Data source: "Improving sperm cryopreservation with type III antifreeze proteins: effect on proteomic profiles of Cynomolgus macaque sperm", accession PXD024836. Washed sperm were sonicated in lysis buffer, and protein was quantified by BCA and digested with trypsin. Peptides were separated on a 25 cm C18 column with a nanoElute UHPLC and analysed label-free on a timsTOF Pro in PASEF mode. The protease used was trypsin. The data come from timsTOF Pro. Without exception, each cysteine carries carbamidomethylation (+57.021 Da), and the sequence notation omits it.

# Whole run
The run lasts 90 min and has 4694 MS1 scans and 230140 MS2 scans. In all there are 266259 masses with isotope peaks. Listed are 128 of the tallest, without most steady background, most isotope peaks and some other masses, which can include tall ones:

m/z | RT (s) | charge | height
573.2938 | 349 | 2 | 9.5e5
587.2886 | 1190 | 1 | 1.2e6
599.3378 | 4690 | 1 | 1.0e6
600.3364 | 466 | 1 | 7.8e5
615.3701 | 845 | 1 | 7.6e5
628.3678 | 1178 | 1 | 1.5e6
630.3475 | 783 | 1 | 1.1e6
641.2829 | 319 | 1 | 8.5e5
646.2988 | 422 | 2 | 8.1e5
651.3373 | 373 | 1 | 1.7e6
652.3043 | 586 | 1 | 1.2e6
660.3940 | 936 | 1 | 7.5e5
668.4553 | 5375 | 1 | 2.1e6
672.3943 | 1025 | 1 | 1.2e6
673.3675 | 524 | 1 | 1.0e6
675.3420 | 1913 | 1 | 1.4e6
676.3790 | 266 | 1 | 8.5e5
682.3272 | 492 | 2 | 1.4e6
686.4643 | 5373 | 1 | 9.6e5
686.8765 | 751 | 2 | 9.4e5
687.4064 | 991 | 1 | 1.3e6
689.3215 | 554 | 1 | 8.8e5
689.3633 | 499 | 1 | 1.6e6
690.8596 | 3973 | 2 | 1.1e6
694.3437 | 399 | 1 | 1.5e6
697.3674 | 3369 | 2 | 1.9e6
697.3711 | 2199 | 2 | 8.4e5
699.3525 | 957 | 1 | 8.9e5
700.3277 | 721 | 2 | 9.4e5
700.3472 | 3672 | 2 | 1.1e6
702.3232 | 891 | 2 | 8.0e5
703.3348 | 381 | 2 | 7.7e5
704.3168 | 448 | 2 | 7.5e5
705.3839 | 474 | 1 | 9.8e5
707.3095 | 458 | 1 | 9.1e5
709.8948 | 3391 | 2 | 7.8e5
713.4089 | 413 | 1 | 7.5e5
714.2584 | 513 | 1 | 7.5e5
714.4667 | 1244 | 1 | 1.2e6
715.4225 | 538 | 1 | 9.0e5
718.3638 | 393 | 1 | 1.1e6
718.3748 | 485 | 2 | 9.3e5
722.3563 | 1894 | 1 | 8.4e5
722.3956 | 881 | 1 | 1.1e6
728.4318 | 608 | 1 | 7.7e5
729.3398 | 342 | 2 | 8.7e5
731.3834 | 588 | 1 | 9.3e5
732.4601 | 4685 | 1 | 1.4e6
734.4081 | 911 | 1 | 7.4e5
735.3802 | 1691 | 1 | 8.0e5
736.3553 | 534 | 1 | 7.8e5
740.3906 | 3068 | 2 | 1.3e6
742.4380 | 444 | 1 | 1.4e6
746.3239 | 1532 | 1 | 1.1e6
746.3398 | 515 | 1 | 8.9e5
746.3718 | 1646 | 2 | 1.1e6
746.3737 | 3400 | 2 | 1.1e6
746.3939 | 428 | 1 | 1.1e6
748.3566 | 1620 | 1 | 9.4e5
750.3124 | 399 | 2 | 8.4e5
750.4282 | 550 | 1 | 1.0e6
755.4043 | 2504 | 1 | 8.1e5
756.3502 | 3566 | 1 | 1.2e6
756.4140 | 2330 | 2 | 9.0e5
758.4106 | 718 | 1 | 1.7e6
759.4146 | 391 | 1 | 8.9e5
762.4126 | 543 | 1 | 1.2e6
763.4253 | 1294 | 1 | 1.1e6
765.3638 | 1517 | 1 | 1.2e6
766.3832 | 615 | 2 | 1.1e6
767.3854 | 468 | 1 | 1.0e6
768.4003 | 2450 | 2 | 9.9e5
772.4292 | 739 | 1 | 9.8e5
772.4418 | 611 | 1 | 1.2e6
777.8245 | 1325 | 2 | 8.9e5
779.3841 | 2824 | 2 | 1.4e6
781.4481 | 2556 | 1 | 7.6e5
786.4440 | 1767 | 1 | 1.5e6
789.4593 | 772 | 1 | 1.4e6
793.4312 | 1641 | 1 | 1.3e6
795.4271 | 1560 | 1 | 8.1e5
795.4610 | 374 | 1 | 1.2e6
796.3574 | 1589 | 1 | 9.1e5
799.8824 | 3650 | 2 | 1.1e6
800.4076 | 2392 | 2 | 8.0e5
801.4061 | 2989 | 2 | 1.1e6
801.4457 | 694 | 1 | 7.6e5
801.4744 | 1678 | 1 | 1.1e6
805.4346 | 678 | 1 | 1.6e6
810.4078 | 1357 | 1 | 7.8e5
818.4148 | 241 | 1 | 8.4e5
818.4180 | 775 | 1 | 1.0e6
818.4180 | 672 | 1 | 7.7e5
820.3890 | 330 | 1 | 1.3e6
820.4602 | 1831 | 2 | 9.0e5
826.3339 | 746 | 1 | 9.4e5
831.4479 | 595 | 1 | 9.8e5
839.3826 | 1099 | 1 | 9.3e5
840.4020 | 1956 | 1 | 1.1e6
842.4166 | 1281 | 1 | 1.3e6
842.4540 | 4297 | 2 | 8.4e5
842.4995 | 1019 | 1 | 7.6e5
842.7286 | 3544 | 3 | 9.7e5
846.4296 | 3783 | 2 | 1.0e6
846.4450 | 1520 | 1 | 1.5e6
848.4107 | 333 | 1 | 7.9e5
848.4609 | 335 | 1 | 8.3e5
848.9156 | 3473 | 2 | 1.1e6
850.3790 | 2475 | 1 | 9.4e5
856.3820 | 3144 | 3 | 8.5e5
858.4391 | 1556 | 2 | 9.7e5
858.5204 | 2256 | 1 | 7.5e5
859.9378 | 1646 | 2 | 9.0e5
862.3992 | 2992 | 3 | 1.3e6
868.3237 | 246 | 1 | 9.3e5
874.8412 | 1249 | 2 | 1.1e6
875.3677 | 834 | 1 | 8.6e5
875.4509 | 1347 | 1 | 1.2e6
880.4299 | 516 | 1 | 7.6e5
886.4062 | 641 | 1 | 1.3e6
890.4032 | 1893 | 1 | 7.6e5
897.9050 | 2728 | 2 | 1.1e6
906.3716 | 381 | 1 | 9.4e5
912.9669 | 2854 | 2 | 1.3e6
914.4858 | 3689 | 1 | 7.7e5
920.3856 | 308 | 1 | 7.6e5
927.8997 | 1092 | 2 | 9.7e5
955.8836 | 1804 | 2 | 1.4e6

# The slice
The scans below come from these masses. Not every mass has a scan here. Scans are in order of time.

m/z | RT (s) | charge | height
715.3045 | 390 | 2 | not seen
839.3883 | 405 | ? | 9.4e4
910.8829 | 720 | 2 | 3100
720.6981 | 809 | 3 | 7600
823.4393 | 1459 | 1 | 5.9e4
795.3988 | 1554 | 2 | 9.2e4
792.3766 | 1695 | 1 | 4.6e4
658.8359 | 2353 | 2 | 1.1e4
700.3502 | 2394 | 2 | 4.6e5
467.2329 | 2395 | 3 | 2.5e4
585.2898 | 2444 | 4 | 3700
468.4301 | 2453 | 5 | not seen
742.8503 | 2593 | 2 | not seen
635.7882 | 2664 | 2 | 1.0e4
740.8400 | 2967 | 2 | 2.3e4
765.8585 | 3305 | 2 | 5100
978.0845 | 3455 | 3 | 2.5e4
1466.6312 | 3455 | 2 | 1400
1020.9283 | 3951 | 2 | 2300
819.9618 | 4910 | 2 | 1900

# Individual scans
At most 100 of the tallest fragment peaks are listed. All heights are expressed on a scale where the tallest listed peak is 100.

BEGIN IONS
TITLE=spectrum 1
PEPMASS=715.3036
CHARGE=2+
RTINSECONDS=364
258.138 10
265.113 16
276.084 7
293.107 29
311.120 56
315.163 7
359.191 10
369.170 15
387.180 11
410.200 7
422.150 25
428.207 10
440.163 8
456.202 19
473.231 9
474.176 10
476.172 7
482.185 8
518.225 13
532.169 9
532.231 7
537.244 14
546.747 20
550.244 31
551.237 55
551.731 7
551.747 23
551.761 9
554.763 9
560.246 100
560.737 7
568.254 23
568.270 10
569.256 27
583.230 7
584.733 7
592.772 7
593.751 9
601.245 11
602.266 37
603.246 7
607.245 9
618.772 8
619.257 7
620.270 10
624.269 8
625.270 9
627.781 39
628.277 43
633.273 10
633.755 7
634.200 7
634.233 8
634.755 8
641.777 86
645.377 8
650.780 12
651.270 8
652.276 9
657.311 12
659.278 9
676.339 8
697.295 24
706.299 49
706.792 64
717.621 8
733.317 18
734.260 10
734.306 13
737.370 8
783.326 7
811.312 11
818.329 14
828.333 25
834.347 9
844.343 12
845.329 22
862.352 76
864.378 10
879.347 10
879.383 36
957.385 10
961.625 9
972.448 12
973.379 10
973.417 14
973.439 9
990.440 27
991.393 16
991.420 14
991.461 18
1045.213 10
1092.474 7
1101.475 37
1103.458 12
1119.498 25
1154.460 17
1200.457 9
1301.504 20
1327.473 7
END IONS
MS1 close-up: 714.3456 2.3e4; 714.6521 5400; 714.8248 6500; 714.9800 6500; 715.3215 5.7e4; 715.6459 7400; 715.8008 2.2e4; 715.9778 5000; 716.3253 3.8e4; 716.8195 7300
Peptide call: KTENEMEKEYE
How sure: very strong
Assigned peaks:
  293.107 y2-H2O
  311.120 y2
  359.191 b3
  369.170 int. EKE-H2O
  387.180 int. EKE
  422.150 y3-H2O
  440.163 y3
  456.202 b4-NH3
  473.231 b4
  474.176 int. TENE
  518.225 int. EMEK
  550.244 y4-H2O
  551.731 b9-NH3^2+
  560.246 b9^2+
  568.254 y4
  602.266 b5
  641.777 b10^2+
  697.295 y5
  706.299 precursor-H2O^2+
  706.792 precursor-NH3^2+
  733.317 b6
  811.312 y6-NH3
  828.333 y6
  844.343 b7-H2O
  845.329 b7-NH3
  862.352 b7
  957.385 y7
  973.417 b8-NH3
  990.440 b8
  1101.475 b9-H2O
  1200.457 y9
  1301.504 y10

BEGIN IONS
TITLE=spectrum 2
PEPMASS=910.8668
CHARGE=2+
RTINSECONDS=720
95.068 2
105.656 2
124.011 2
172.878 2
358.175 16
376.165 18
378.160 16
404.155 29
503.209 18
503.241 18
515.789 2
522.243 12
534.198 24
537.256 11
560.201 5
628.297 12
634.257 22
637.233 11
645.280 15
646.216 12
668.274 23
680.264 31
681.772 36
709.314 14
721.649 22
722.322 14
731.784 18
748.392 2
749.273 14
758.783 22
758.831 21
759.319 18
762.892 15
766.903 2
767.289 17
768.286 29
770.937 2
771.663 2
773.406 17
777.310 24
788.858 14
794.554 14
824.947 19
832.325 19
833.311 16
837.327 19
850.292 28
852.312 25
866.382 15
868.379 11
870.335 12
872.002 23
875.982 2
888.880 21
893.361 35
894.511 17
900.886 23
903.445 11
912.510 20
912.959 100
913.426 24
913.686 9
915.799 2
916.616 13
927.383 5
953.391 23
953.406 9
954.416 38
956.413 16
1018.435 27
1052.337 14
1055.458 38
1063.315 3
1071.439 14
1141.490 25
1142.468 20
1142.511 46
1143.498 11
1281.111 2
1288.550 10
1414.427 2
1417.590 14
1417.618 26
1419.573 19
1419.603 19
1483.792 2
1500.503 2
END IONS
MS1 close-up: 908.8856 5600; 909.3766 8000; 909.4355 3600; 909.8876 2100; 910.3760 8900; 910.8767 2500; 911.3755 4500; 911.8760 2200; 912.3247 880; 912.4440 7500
Peptide call: CSGVEFSTSGSSNTDTGK
How sure: moderate
Assigned peaks:
  404.155 b4
  503.241 y5-H2O
  680.264 b6
  722.322 y7
  749.273 b7-H2O
  758.831 y15^2+
  767.289 b7
  866.382 y9
  953.406 y10
  1141.490 y12
  1288.550 y13
  1417.590 y14

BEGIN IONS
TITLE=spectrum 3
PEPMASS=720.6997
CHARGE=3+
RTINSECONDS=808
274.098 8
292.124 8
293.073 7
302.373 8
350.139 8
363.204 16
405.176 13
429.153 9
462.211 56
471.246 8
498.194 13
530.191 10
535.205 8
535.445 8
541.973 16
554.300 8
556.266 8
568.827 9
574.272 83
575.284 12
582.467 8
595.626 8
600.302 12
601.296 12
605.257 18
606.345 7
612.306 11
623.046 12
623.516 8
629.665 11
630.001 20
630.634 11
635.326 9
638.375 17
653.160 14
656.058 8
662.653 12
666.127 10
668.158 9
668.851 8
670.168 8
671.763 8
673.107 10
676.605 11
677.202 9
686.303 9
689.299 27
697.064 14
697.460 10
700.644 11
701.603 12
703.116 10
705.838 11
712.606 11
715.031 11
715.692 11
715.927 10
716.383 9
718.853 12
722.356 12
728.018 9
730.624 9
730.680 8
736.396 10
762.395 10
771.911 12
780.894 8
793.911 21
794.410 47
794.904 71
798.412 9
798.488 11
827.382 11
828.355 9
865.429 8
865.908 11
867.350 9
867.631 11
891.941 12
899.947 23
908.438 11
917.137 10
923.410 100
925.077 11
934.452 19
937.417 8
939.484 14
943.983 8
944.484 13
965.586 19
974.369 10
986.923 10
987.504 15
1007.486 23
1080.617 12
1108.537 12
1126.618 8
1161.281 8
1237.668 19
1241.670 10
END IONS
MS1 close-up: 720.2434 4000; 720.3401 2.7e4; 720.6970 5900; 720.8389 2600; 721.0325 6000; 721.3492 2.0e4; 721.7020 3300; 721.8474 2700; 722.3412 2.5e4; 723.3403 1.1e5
Peptide call: ASN(+0.98)GLRPEILGKPHDPDSQK
How sure: weak
Assigned peaks:
  274.098 b3
  350.139 int. PHD
  405.176 y7-NH3^2+
  462.211 y8^2+
  556.266 y5-H2O
  574.272 y5
  600.302 b6
  629.665 y17^3+
  630.001 y17^3+ isotope
  638.375 int. PEILGK
  689.299 y6
  715.031 precursor-NH3^3+
  736.396 b14^2+
  780.894 y14^2+
  793.911 b15^2+
  899.947 b17^2+
  923.410 y8
  934.452 b18-H2O^2+
  939.484 b9
  943.983 y17^2+
  944.484 y17^2+ isotope
  1007.486 b19^2+
  1108.537 y10
  1237.668 b12

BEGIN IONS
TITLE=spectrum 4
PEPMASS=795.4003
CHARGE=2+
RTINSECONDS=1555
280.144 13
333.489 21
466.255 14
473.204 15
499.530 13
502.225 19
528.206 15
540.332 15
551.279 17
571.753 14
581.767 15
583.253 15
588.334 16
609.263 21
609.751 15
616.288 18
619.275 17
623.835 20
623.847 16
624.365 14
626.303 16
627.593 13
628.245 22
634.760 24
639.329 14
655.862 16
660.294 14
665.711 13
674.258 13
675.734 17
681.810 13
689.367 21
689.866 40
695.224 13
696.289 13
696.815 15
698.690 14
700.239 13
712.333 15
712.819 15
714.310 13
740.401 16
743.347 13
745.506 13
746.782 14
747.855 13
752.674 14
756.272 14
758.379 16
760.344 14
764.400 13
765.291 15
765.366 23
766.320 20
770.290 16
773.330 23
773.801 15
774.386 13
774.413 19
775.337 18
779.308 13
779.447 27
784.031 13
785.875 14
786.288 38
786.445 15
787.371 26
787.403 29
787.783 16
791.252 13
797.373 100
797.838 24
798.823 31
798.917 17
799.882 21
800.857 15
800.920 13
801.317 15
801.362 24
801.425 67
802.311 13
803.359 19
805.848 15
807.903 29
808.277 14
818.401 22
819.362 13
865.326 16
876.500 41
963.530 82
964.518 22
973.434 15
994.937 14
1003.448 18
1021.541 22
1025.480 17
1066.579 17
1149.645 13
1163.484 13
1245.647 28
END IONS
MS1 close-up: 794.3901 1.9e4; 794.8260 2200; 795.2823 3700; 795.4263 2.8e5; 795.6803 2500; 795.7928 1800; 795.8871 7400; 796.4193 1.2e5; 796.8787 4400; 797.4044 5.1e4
Peptide call: PDMPSVSPGPQRPPK
How sure: strong
Assigned peaks:
  528.206 b5
  609.263 b6-H2O
  616.288 b12-H2O^2+
  623.847 y12^2+
  689.367 y13^2+
  696.289 b7-H2O
  714.310 b7
  779.447 y7
  876.500 y8
  963.530 y9
  1149.645 y11

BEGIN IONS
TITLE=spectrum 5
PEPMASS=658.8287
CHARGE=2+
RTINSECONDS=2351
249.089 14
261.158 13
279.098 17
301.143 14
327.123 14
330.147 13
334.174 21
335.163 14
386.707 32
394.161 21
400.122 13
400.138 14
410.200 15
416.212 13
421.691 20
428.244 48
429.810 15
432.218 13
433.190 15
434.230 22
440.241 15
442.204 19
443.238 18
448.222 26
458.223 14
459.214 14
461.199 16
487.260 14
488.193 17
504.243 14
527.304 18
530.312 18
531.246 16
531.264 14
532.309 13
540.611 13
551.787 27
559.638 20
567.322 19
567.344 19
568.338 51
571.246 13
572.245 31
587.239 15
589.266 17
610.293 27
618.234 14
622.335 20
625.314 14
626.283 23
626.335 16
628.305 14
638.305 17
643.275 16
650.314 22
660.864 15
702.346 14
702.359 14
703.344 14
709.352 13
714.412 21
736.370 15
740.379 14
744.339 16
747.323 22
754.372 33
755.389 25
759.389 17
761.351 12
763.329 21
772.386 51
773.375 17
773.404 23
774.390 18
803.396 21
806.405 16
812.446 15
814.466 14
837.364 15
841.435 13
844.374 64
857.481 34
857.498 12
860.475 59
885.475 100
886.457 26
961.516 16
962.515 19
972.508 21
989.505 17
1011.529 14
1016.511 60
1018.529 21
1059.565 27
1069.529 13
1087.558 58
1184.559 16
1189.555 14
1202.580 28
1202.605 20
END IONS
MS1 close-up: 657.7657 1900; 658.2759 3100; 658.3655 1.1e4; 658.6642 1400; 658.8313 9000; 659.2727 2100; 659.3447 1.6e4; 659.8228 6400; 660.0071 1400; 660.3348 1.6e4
Peptide call: KWIQDTIMANP
How sure: weak
Assigned peaks:
  301.143 y3
  386.707 b6^2+
  434.230 b7-H2O^2+
  443.238 b7^2+
  628.305 y6-H2O
  650.314 precursor-NH3^2+
  754.372 b6-H2O
  761.351 y7
  772.386 b6
  857.481 a7
  885.475 b7
  1016.511 b8
  1069.529 b9-H2O
  1087.558 b9
  1184.559 b10-NH3

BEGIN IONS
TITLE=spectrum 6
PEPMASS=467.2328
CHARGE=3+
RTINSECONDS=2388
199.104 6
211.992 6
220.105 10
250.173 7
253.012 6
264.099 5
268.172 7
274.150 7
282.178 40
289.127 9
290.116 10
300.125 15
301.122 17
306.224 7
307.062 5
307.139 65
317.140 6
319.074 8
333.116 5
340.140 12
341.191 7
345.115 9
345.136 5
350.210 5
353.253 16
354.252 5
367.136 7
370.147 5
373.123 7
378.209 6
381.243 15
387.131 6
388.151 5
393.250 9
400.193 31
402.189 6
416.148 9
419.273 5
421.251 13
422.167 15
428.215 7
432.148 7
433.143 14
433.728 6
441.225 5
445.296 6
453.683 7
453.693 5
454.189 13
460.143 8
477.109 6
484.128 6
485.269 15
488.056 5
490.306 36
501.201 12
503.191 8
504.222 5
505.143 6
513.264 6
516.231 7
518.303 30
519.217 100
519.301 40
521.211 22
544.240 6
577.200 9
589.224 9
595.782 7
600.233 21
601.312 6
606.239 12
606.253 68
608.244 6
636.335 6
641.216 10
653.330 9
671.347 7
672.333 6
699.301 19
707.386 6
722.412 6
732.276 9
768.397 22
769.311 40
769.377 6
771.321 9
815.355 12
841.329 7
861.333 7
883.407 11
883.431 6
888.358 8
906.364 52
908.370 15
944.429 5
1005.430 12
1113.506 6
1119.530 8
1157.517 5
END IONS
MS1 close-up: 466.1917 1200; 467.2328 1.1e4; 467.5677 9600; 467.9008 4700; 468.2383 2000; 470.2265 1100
Peptide call: IPAIVHYSPDCK
How sure: very strong
Assigned peaks:
  282.178 b3
  290.116 y2-NH3
  307.139 y2
  381.243 int. PAIV
  400.193 int. VHY
  421.251 int. AIVH
  422.167 y3
  453.693 y7^2+
  460.143 int. SPDC
  501.201 y4-H2O
  518.303 int. PAIVH
  519.217 y4
  589.224 y5-NH3
  606.253 y5
  769.311 y6
  888.358 y7-H2O
  906.364 y7
  1005.430 y8

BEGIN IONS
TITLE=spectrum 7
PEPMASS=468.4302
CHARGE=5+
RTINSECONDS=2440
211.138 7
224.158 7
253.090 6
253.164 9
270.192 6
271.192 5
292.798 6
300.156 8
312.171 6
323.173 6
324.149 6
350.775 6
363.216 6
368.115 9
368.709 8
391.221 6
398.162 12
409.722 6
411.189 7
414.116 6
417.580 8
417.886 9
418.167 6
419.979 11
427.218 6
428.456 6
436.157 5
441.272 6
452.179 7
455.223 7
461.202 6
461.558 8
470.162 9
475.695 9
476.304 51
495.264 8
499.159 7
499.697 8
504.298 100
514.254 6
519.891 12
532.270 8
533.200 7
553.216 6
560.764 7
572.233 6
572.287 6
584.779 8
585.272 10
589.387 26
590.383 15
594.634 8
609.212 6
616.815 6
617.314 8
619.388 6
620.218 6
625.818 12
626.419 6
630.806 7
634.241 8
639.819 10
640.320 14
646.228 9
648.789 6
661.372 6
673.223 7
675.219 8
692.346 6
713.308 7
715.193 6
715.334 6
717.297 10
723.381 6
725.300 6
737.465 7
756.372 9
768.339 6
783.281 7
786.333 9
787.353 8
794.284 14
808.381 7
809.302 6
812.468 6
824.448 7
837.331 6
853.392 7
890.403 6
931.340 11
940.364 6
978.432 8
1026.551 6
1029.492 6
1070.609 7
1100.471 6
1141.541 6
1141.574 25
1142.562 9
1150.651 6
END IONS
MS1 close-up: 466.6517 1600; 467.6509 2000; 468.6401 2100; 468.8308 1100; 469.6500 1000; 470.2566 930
Peptide call: IRPHIFFDDHMFHIEGAQK
How sure: strong
Assigned peaks:
  253.164 b2-NH3
  270.192 b2
  476.304 a4
  504.298 b4
  514.254 y5-H2O
  532.270 y5
  630.806 b10-H2O^2+
  639.819 b10^2+
  640.320 b10^2+ isotope
  1026.551 b8
  1141.574 b9

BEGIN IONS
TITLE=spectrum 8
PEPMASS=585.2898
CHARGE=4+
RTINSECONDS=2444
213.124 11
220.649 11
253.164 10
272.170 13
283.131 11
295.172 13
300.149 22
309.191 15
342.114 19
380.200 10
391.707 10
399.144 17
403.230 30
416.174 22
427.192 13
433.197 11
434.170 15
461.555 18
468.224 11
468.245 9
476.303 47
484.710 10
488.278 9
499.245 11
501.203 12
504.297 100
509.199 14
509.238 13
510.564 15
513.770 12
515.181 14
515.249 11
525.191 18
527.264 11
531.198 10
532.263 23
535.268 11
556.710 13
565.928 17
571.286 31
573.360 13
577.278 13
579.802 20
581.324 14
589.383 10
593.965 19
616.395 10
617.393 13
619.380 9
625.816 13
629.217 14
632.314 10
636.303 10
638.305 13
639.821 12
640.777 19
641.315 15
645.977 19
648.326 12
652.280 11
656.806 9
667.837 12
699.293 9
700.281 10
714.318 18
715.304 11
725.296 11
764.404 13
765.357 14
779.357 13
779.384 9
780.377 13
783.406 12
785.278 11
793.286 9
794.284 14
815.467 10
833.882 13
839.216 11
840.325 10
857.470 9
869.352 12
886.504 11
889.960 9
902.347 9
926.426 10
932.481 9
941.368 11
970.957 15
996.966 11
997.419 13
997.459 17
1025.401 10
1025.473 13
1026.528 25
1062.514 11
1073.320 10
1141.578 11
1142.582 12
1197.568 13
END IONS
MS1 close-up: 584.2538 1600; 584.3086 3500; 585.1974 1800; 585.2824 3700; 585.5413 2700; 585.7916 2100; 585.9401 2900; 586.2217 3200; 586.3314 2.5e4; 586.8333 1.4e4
The same neutral mass as scan 7, in a different charge state and at about the same time. The peaks in common include that scan's b4, b8, b9, b10^2+ and y5.
Peptide call: IRPHIFFDDHMFHIEGAQK
How sure: very strong
Assigned peaks:
  253.164 b2-NH3
  309.191 b5^2+
  391.707 y7^2+
  403.230 y4
  416.174 int. HMF
  476.303 a4
  504.297 b4
  513.770 b8^2+
  515.181 int. FDDH
  515.249 y5-NH3
  525.191 int. FFDD
  531.198 int. DHMF
  532.263 y5
  571.286 b9^2+
  617.393 b5
  639.821 b10^2+
  645.977 b15^3+
  656.806 y11^2+
  714.318 y12^2+
  764.404 y7-H2O
  779.357 y13-NH3^2+
  996.966 b16^2+
  997.459 b16^2+ isotope
  1026.528 b8
  1141.578 b9
  1142.582 b9 isotope
  1197.568 y10

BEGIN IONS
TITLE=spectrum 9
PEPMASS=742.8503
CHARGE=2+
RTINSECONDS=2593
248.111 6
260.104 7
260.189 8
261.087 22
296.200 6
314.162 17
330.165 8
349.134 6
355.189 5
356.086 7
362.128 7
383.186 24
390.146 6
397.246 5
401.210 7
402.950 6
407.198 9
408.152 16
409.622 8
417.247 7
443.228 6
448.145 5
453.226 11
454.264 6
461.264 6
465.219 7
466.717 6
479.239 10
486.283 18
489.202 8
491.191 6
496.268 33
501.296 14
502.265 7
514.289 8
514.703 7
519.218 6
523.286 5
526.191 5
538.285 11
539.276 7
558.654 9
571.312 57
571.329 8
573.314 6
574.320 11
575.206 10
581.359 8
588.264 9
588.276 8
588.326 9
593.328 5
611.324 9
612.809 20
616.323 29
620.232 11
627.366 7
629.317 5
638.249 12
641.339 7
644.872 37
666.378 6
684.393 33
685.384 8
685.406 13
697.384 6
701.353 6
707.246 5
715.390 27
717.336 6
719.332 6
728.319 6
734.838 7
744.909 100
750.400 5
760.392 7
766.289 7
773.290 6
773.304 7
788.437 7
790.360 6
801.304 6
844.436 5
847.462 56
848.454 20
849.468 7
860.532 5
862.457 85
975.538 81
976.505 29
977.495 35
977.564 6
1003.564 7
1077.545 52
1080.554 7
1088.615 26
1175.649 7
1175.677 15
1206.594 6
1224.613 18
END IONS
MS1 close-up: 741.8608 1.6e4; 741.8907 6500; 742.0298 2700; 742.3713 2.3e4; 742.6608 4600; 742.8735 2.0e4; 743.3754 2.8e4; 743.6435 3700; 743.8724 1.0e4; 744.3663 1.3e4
Peptide call: MEFTEYISSHIK
How sure: very strong
Assigned peaks:
  261.087 b2
  390.146 b3-H2O
  408.152 b3
  491.191 b4-H2O
  539.276 y9^2+
  571.312 y5
  612.809 y10^2+
  620.232 b5-H2O
  684.393 y6
  773.304 a6
  801.304 b6
  847.462 y7
  976.505 y8
  1077.545 y9
  1206.594 y10-H2O
  1224.613 y10

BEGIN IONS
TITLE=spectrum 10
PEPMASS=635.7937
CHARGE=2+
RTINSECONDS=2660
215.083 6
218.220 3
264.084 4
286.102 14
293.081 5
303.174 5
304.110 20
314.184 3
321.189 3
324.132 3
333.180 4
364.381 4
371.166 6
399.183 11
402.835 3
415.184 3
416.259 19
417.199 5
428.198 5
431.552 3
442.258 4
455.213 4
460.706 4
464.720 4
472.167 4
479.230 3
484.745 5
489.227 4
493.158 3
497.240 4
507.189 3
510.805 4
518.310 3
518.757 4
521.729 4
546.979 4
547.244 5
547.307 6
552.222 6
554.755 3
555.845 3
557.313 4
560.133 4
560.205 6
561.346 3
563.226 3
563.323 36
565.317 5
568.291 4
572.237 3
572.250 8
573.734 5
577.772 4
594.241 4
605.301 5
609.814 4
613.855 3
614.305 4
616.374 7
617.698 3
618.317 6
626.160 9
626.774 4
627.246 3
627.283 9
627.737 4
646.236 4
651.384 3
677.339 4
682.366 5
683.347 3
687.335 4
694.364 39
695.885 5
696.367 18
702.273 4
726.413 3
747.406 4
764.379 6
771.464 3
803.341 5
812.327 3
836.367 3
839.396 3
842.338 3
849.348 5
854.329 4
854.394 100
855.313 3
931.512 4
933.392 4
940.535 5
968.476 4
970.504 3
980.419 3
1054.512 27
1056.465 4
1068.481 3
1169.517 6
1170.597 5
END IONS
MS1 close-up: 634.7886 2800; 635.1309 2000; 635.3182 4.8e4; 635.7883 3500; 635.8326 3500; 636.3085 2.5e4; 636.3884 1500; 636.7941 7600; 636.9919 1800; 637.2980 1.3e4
Peptide call: TDSICMFLQR
How sure: very strong
Assigned peaks:
  286.102 b3-H2O
  303.174 y2
  304.110 b3
  399.183 b4-H2O
  416.259 y3
  417.199 b4
  518.757 y8-H2O^2+
  552.222 int. ICMF
  563.323 y4
  627.283 precursor-NH3^2+
  677.339 y5-NH3
  694.364 y5
  854.394 y6
  855.313 b7
  1054.512 y8
  1169.517 y9

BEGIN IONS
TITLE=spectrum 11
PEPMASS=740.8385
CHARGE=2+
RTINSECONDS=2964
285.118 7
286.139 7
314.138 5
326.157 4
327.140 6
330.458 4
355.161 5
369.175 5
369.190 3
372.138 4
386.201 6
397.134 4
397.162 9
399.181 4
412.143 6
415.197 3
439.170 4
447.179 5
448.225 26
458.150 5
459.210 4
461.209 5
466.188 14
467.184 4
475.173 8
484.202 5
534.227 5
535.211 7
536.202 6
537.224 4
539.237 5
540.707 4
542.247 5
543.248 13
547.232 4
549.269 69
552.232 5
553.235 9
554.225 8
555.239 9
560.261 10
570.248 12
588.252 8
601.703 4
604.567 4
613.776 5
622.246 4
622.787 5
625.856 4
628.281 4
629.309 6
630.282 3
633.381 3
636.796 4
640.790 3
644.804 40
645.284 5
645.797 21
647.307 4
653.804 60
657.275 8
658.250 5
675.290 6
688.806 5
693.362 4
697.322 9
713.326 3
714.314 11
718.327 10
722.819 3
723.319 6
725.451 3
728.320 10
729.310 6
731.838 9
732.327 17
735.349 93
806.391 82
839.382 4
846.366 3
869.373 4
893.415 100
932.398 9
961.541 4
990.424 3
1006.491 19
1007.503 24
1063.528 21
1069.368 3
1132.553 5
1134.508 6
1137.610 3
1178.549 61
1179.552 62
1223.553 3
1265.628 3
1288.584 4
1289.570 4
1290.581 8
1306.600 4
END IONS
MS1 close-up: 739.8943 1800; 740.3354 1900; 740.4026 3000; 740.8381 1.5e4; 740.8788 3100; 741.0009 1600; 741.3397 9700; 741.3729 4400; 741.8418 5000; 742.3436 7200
Peptide call: none found

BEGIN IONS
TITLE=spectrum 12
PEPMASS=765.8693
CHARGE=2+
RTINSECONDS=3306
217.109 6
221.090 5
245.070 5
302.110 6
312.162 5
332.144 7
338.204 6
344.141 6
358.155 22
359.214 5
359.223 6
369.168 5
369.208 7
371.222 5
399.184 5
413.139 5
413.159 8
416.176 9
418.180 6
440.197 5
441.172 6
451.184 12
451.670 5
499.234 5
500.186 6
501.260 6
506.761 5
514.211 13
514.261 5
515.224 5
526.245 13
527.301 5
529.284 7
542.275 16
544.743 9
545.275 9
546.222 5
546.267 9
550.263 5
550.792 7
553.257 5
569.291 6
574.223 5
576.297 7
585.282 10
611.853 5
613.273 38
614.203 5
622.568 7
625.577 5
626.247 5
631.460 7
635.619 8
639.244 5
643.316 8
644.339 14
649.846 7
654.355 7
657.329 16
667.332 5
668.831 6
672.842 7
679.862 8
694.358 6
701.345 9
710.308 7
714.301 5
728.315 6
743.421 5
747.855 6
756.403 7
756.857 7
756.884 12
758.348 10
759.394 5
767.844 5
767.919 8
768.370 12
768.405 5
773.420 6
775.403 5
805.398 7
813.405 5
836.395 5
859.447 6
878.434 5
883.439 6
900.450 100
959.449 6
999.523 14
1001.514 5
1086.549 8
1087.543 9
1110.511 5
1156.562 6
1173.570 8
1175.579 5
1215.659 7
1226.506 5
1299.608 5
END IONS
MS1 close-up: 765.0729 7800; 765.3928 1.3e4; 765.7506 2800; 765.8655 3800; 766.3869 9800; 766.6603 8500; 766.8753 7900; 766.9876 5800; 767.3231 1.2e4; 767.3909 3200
Peptide call: EDISSVPFGHLDSK
How sure: moderate
Assigned peaks:
  245.070 b2
  332.144 y3-NH3
  358.155 b3
  514.211 b5-H2O
  526.245 b10-H2O^2+
  613.273 b6-H2O
  701.345 y13^2+
  756.857 precursor-H2O^2+
  883.439 y8-NH3
  900.450 y8
  999.523 y9
  1086.549 y10
  1087.543 y10 isotope
  1156.562 y11-NH3
  1173.570 y11

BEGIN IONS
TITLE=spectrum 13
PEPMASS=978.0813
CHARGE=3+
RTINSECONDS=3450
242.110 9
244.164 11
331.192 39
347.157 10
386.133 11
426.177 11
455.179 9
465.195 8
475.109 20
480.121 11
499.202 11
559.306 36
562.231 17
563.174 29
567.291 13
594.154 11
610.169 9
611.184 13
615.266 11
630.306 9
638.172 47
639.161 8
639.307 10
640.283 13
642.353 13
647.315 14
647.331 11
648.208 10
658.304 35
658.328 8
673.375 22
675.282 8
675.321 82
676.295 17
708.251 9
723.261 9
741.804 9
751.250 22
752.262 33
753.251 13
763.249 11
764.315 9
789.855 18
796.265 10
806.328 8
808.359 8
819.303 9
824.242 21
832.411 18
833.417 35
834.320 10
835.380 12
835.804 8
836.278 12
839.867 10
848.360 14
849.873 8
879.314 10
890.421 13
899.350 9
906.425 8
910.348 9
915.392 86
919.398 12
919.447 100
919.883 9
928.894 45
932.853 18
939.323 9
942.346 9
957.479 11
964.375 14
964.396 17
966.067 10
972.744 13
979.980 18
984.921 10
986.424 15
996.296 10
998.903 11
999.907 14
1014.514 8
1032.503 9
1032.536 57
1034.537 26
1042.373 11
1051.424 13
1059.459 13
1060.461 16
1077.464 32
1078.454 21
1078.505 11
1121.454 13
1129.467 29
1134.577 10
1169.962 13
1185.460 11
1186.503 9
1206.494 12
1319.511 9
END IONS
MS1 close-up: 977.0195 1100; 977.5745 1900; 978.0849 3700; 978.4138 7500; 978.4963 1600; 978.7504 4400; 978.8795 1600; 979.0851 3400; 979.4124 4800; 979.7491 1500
Peptide call: ASTSTNICELCTCGDETLSCIDLSPK
How sure: strong
Assigned peaks:
  242.110 b3-H2O
  244.164 y2
  331.192 y3
  347.157 b4
  559.306 y5
  562.231 b6
  567.291 y10^2+
  647.331 a7
  658.304 b7-NH3
  675.321 b7
  832.411 y7
  839.867 y15-NH3^2+
  848.360 y15^2+
  919.398 y16-H2O^2+
  919.447 y8
  919.883 y16-NH3^2+
  964.396 b9
  984.921 y17^2+
  1014.514 y9-H2O
  1032.536 y9
  1059.459 b10-H2O
  1060.461 b10-NH3
  1077.464 b10
  1129.467 y19^2+

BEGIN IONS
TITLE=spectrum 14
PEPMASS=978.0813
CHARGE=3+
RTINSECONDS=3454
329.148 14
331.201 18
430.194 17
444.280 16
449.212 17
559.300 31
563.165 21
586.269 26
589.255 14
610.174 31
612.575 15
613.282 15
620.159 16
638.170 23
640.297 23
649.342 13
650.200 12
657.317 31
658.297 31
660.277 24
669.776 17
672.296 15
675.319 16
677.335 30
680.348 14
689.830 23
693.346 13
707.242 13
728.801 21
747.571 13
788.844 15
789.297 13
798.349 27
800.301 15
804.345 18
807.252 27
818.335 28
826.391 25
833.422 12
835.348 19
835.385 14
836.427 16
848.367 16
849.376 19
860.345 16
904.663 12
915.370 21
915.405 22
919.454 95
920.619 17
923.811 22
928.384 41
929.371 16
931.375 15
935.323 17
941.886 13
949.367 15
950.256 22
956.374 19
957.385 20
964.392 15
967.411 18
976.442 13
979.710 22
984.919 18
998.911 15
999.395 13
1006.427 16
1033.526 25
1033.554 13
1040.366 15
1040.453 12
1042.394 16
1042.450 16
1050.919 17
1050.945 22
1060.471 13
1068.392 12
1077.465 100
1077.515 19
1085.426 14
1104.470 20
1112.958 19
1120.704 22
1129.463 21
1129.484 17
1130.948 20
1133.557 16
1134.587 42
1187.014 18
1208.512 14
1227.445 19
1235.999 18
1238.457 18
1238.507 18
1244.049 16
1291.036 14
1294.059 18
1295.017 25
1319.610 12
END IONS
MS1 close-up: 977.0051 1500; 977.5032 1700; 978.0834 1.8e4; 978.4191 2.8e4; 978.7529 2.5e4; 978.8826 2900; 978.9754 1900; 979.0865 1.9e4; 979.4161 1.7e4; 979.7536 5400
Same precursor as scan 13 and at about the same time. Recurring here: scan 13's b9, b10, y3, y5, y8, y15^2+, y17^2+ and y19^2+.
Peptide call: ASTSTNICELCTCGDETLSCIDLSPK
How sure: strong
Assigned peaks:
  329.148 b4-H2O
  331.201 y3
  430.194 b5-H2O
  444.280 y4
  559.300 y5
  657.317 b7-H2O
  658.297 b7-NH3
  675.319 b7
  788.844 y14-H2O^2+
  818.335 b8-NH3
  835.348 b8
  848.367 y15^2+
  919.454 y8
  928.384 y16^2+
  964.392 b9
  984.919 y17^2+
  1040.453 y18-H2O^2+
  1060.471 b10-NH3
  1077.465 b10
  1129.484 y19^2+
  1133.557 y10

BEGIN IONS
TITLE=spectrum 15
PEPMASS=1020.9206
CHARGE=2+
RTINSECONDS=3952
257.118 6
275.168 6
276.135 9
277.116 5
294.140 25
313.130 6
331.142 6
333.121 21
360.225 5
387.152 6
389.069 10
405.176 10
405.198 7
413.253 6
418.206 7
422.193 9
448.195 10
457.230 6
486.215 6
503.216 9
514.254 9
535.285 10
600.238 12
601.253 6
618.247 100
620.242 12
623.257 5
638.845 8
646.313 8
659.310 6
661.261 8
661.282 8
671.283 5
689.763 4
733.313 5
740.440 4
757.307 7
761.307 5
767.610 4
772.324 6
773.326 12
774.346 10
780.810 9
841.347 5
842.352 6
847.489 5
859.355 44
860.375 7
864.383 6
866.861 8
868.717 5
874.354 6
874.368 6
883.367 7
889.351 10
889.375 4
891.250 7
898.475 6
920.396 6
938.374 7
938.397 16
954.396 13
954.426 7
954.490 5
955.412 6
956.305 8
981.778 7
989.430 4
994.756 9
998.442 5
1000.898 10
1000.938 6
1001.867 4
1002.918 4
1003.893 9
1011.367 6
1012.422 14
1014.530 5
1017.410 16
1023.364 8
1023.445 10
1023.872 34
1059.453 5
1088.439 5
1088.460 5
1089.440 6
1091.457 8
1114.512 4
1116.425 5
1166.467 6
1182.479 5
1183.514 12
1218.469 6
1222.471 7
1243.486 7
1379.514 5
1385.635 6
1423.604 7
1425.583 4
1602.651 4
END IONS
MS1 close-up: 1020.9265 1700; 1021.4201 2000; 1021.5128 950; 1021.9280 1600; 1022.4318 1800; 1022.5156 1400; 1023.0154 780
Peptide call: TACLGDPGSPMMCQLQQF
How sure: strong
Assigned peaks:
  276.135 y2-H2O
  277.116 y2-NH3
  294.140 y2
  331.142 int. CLG
  333.121 b3
  405.176 y3-NH3
  422.193 y3
  503.216 b5
  535.285 y4
  600.238 b6-H2O
  618.247 b6
  646.313 y5-NH3
  761.307 int. PMMCQL
  772.324 b8
  841.347 b9-H2O
  859.355 b9
  938.397 b10-H2O
  954.426 y7
  1012.422 precursor-NH3^2+
  1218.469 b12
  1423.604 y12
  1602.651 b15-NH3

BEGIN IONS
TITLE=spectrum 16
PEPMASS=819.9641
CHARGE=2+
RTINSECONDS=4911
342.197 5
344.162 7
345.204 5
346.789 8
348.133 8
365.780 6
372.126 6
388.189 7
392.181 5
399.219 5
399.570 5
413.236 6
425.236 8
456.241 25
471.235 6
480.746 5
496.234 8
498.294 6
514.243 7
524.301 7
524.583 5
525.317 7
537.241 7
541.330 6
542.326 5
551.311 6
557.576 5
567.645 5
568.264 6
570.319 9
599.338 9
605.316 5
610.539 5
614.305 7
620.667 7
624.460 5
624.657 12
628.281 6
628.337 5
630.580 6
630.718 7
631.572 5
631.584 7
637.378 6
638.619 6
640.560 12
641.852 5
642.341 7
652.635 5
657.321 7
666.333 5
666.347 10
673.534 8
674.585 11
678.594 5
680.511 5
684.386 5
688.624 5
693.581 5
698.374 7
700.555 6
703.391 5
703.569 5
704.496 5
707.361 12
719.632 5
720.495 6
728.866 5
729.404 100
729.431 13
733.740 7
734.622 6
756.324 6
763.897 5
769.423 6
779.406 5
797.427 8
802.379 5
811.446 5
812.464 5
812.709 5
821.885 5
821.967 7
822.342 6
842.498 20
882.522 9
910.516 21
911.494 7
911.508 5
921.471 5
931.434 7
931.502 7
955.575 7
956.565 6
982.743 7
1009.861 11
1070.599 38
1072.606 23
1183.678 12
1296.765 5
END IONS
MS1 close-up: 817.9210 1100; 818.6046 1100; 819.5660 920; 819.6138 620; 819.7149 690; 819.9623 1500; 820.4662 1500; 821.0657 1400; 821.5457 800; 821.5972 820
Peptide call: AVGDLLDLIPSLSPTK
How sure: strong
Assigned peaks:
  342.197 int. DLL
  399.219 int. GDLL
  413.236 y8-NH3^2+
  456.241 b5
  551.311 b6-H2O
  666.347 b7-H2O
  729.404 y7
  797.427 b8
  811.446 precursor-NH3^2+
  842.498 y8
  882.522 a9
  910.516 b9
  955.575 y9
  1070.599 y10
  1183.678 y11
  1296.765 y12

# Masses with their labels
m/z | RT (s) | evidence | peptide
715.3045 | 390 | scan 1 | KTENEMEKEYE
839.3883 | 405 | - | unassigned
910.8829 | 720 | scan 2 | CSGVEFSTSGSSNTDTGK (uncertain)
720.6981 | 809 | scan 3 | ASN(+0.98)GLRPEILGKPHDPDSQK (only a guess)
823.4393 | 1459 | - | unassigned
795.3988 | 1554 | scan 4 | PDMPSVSPGPQRPPK
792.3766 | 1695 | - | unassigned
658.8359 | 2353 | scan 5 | KWIQDTIMANP (only a guess)
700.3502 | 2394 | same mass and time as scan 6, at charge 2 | IPAIVHYSPDCK
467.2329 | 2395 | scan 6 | IPAIVHYSPDCK
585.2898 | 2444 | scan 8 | IRPHIFFDDHMFHIEGAQK
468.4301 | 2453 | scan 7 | IRPHIFFDDHMFHIEGAQK
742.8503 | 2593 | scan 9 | MEFTEYISSHIK
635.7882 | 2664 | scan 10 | TDSICMFLQR
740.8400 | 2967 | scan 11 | unassigned
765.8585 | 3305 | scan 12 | EDISSVPFGHLDSK (uncertain)
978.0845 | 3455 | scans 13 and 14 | ASTSTNICELCTCGDETLSCIDLSPK
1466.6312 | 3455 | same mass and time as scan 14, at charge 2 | ASTSTNICELCTCGDETLSCIDLSPK
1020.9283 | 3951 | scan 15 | TACLGDPGSPMMCQLQQF
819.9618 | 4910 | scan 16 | AVGDLLDLIPSLSPTK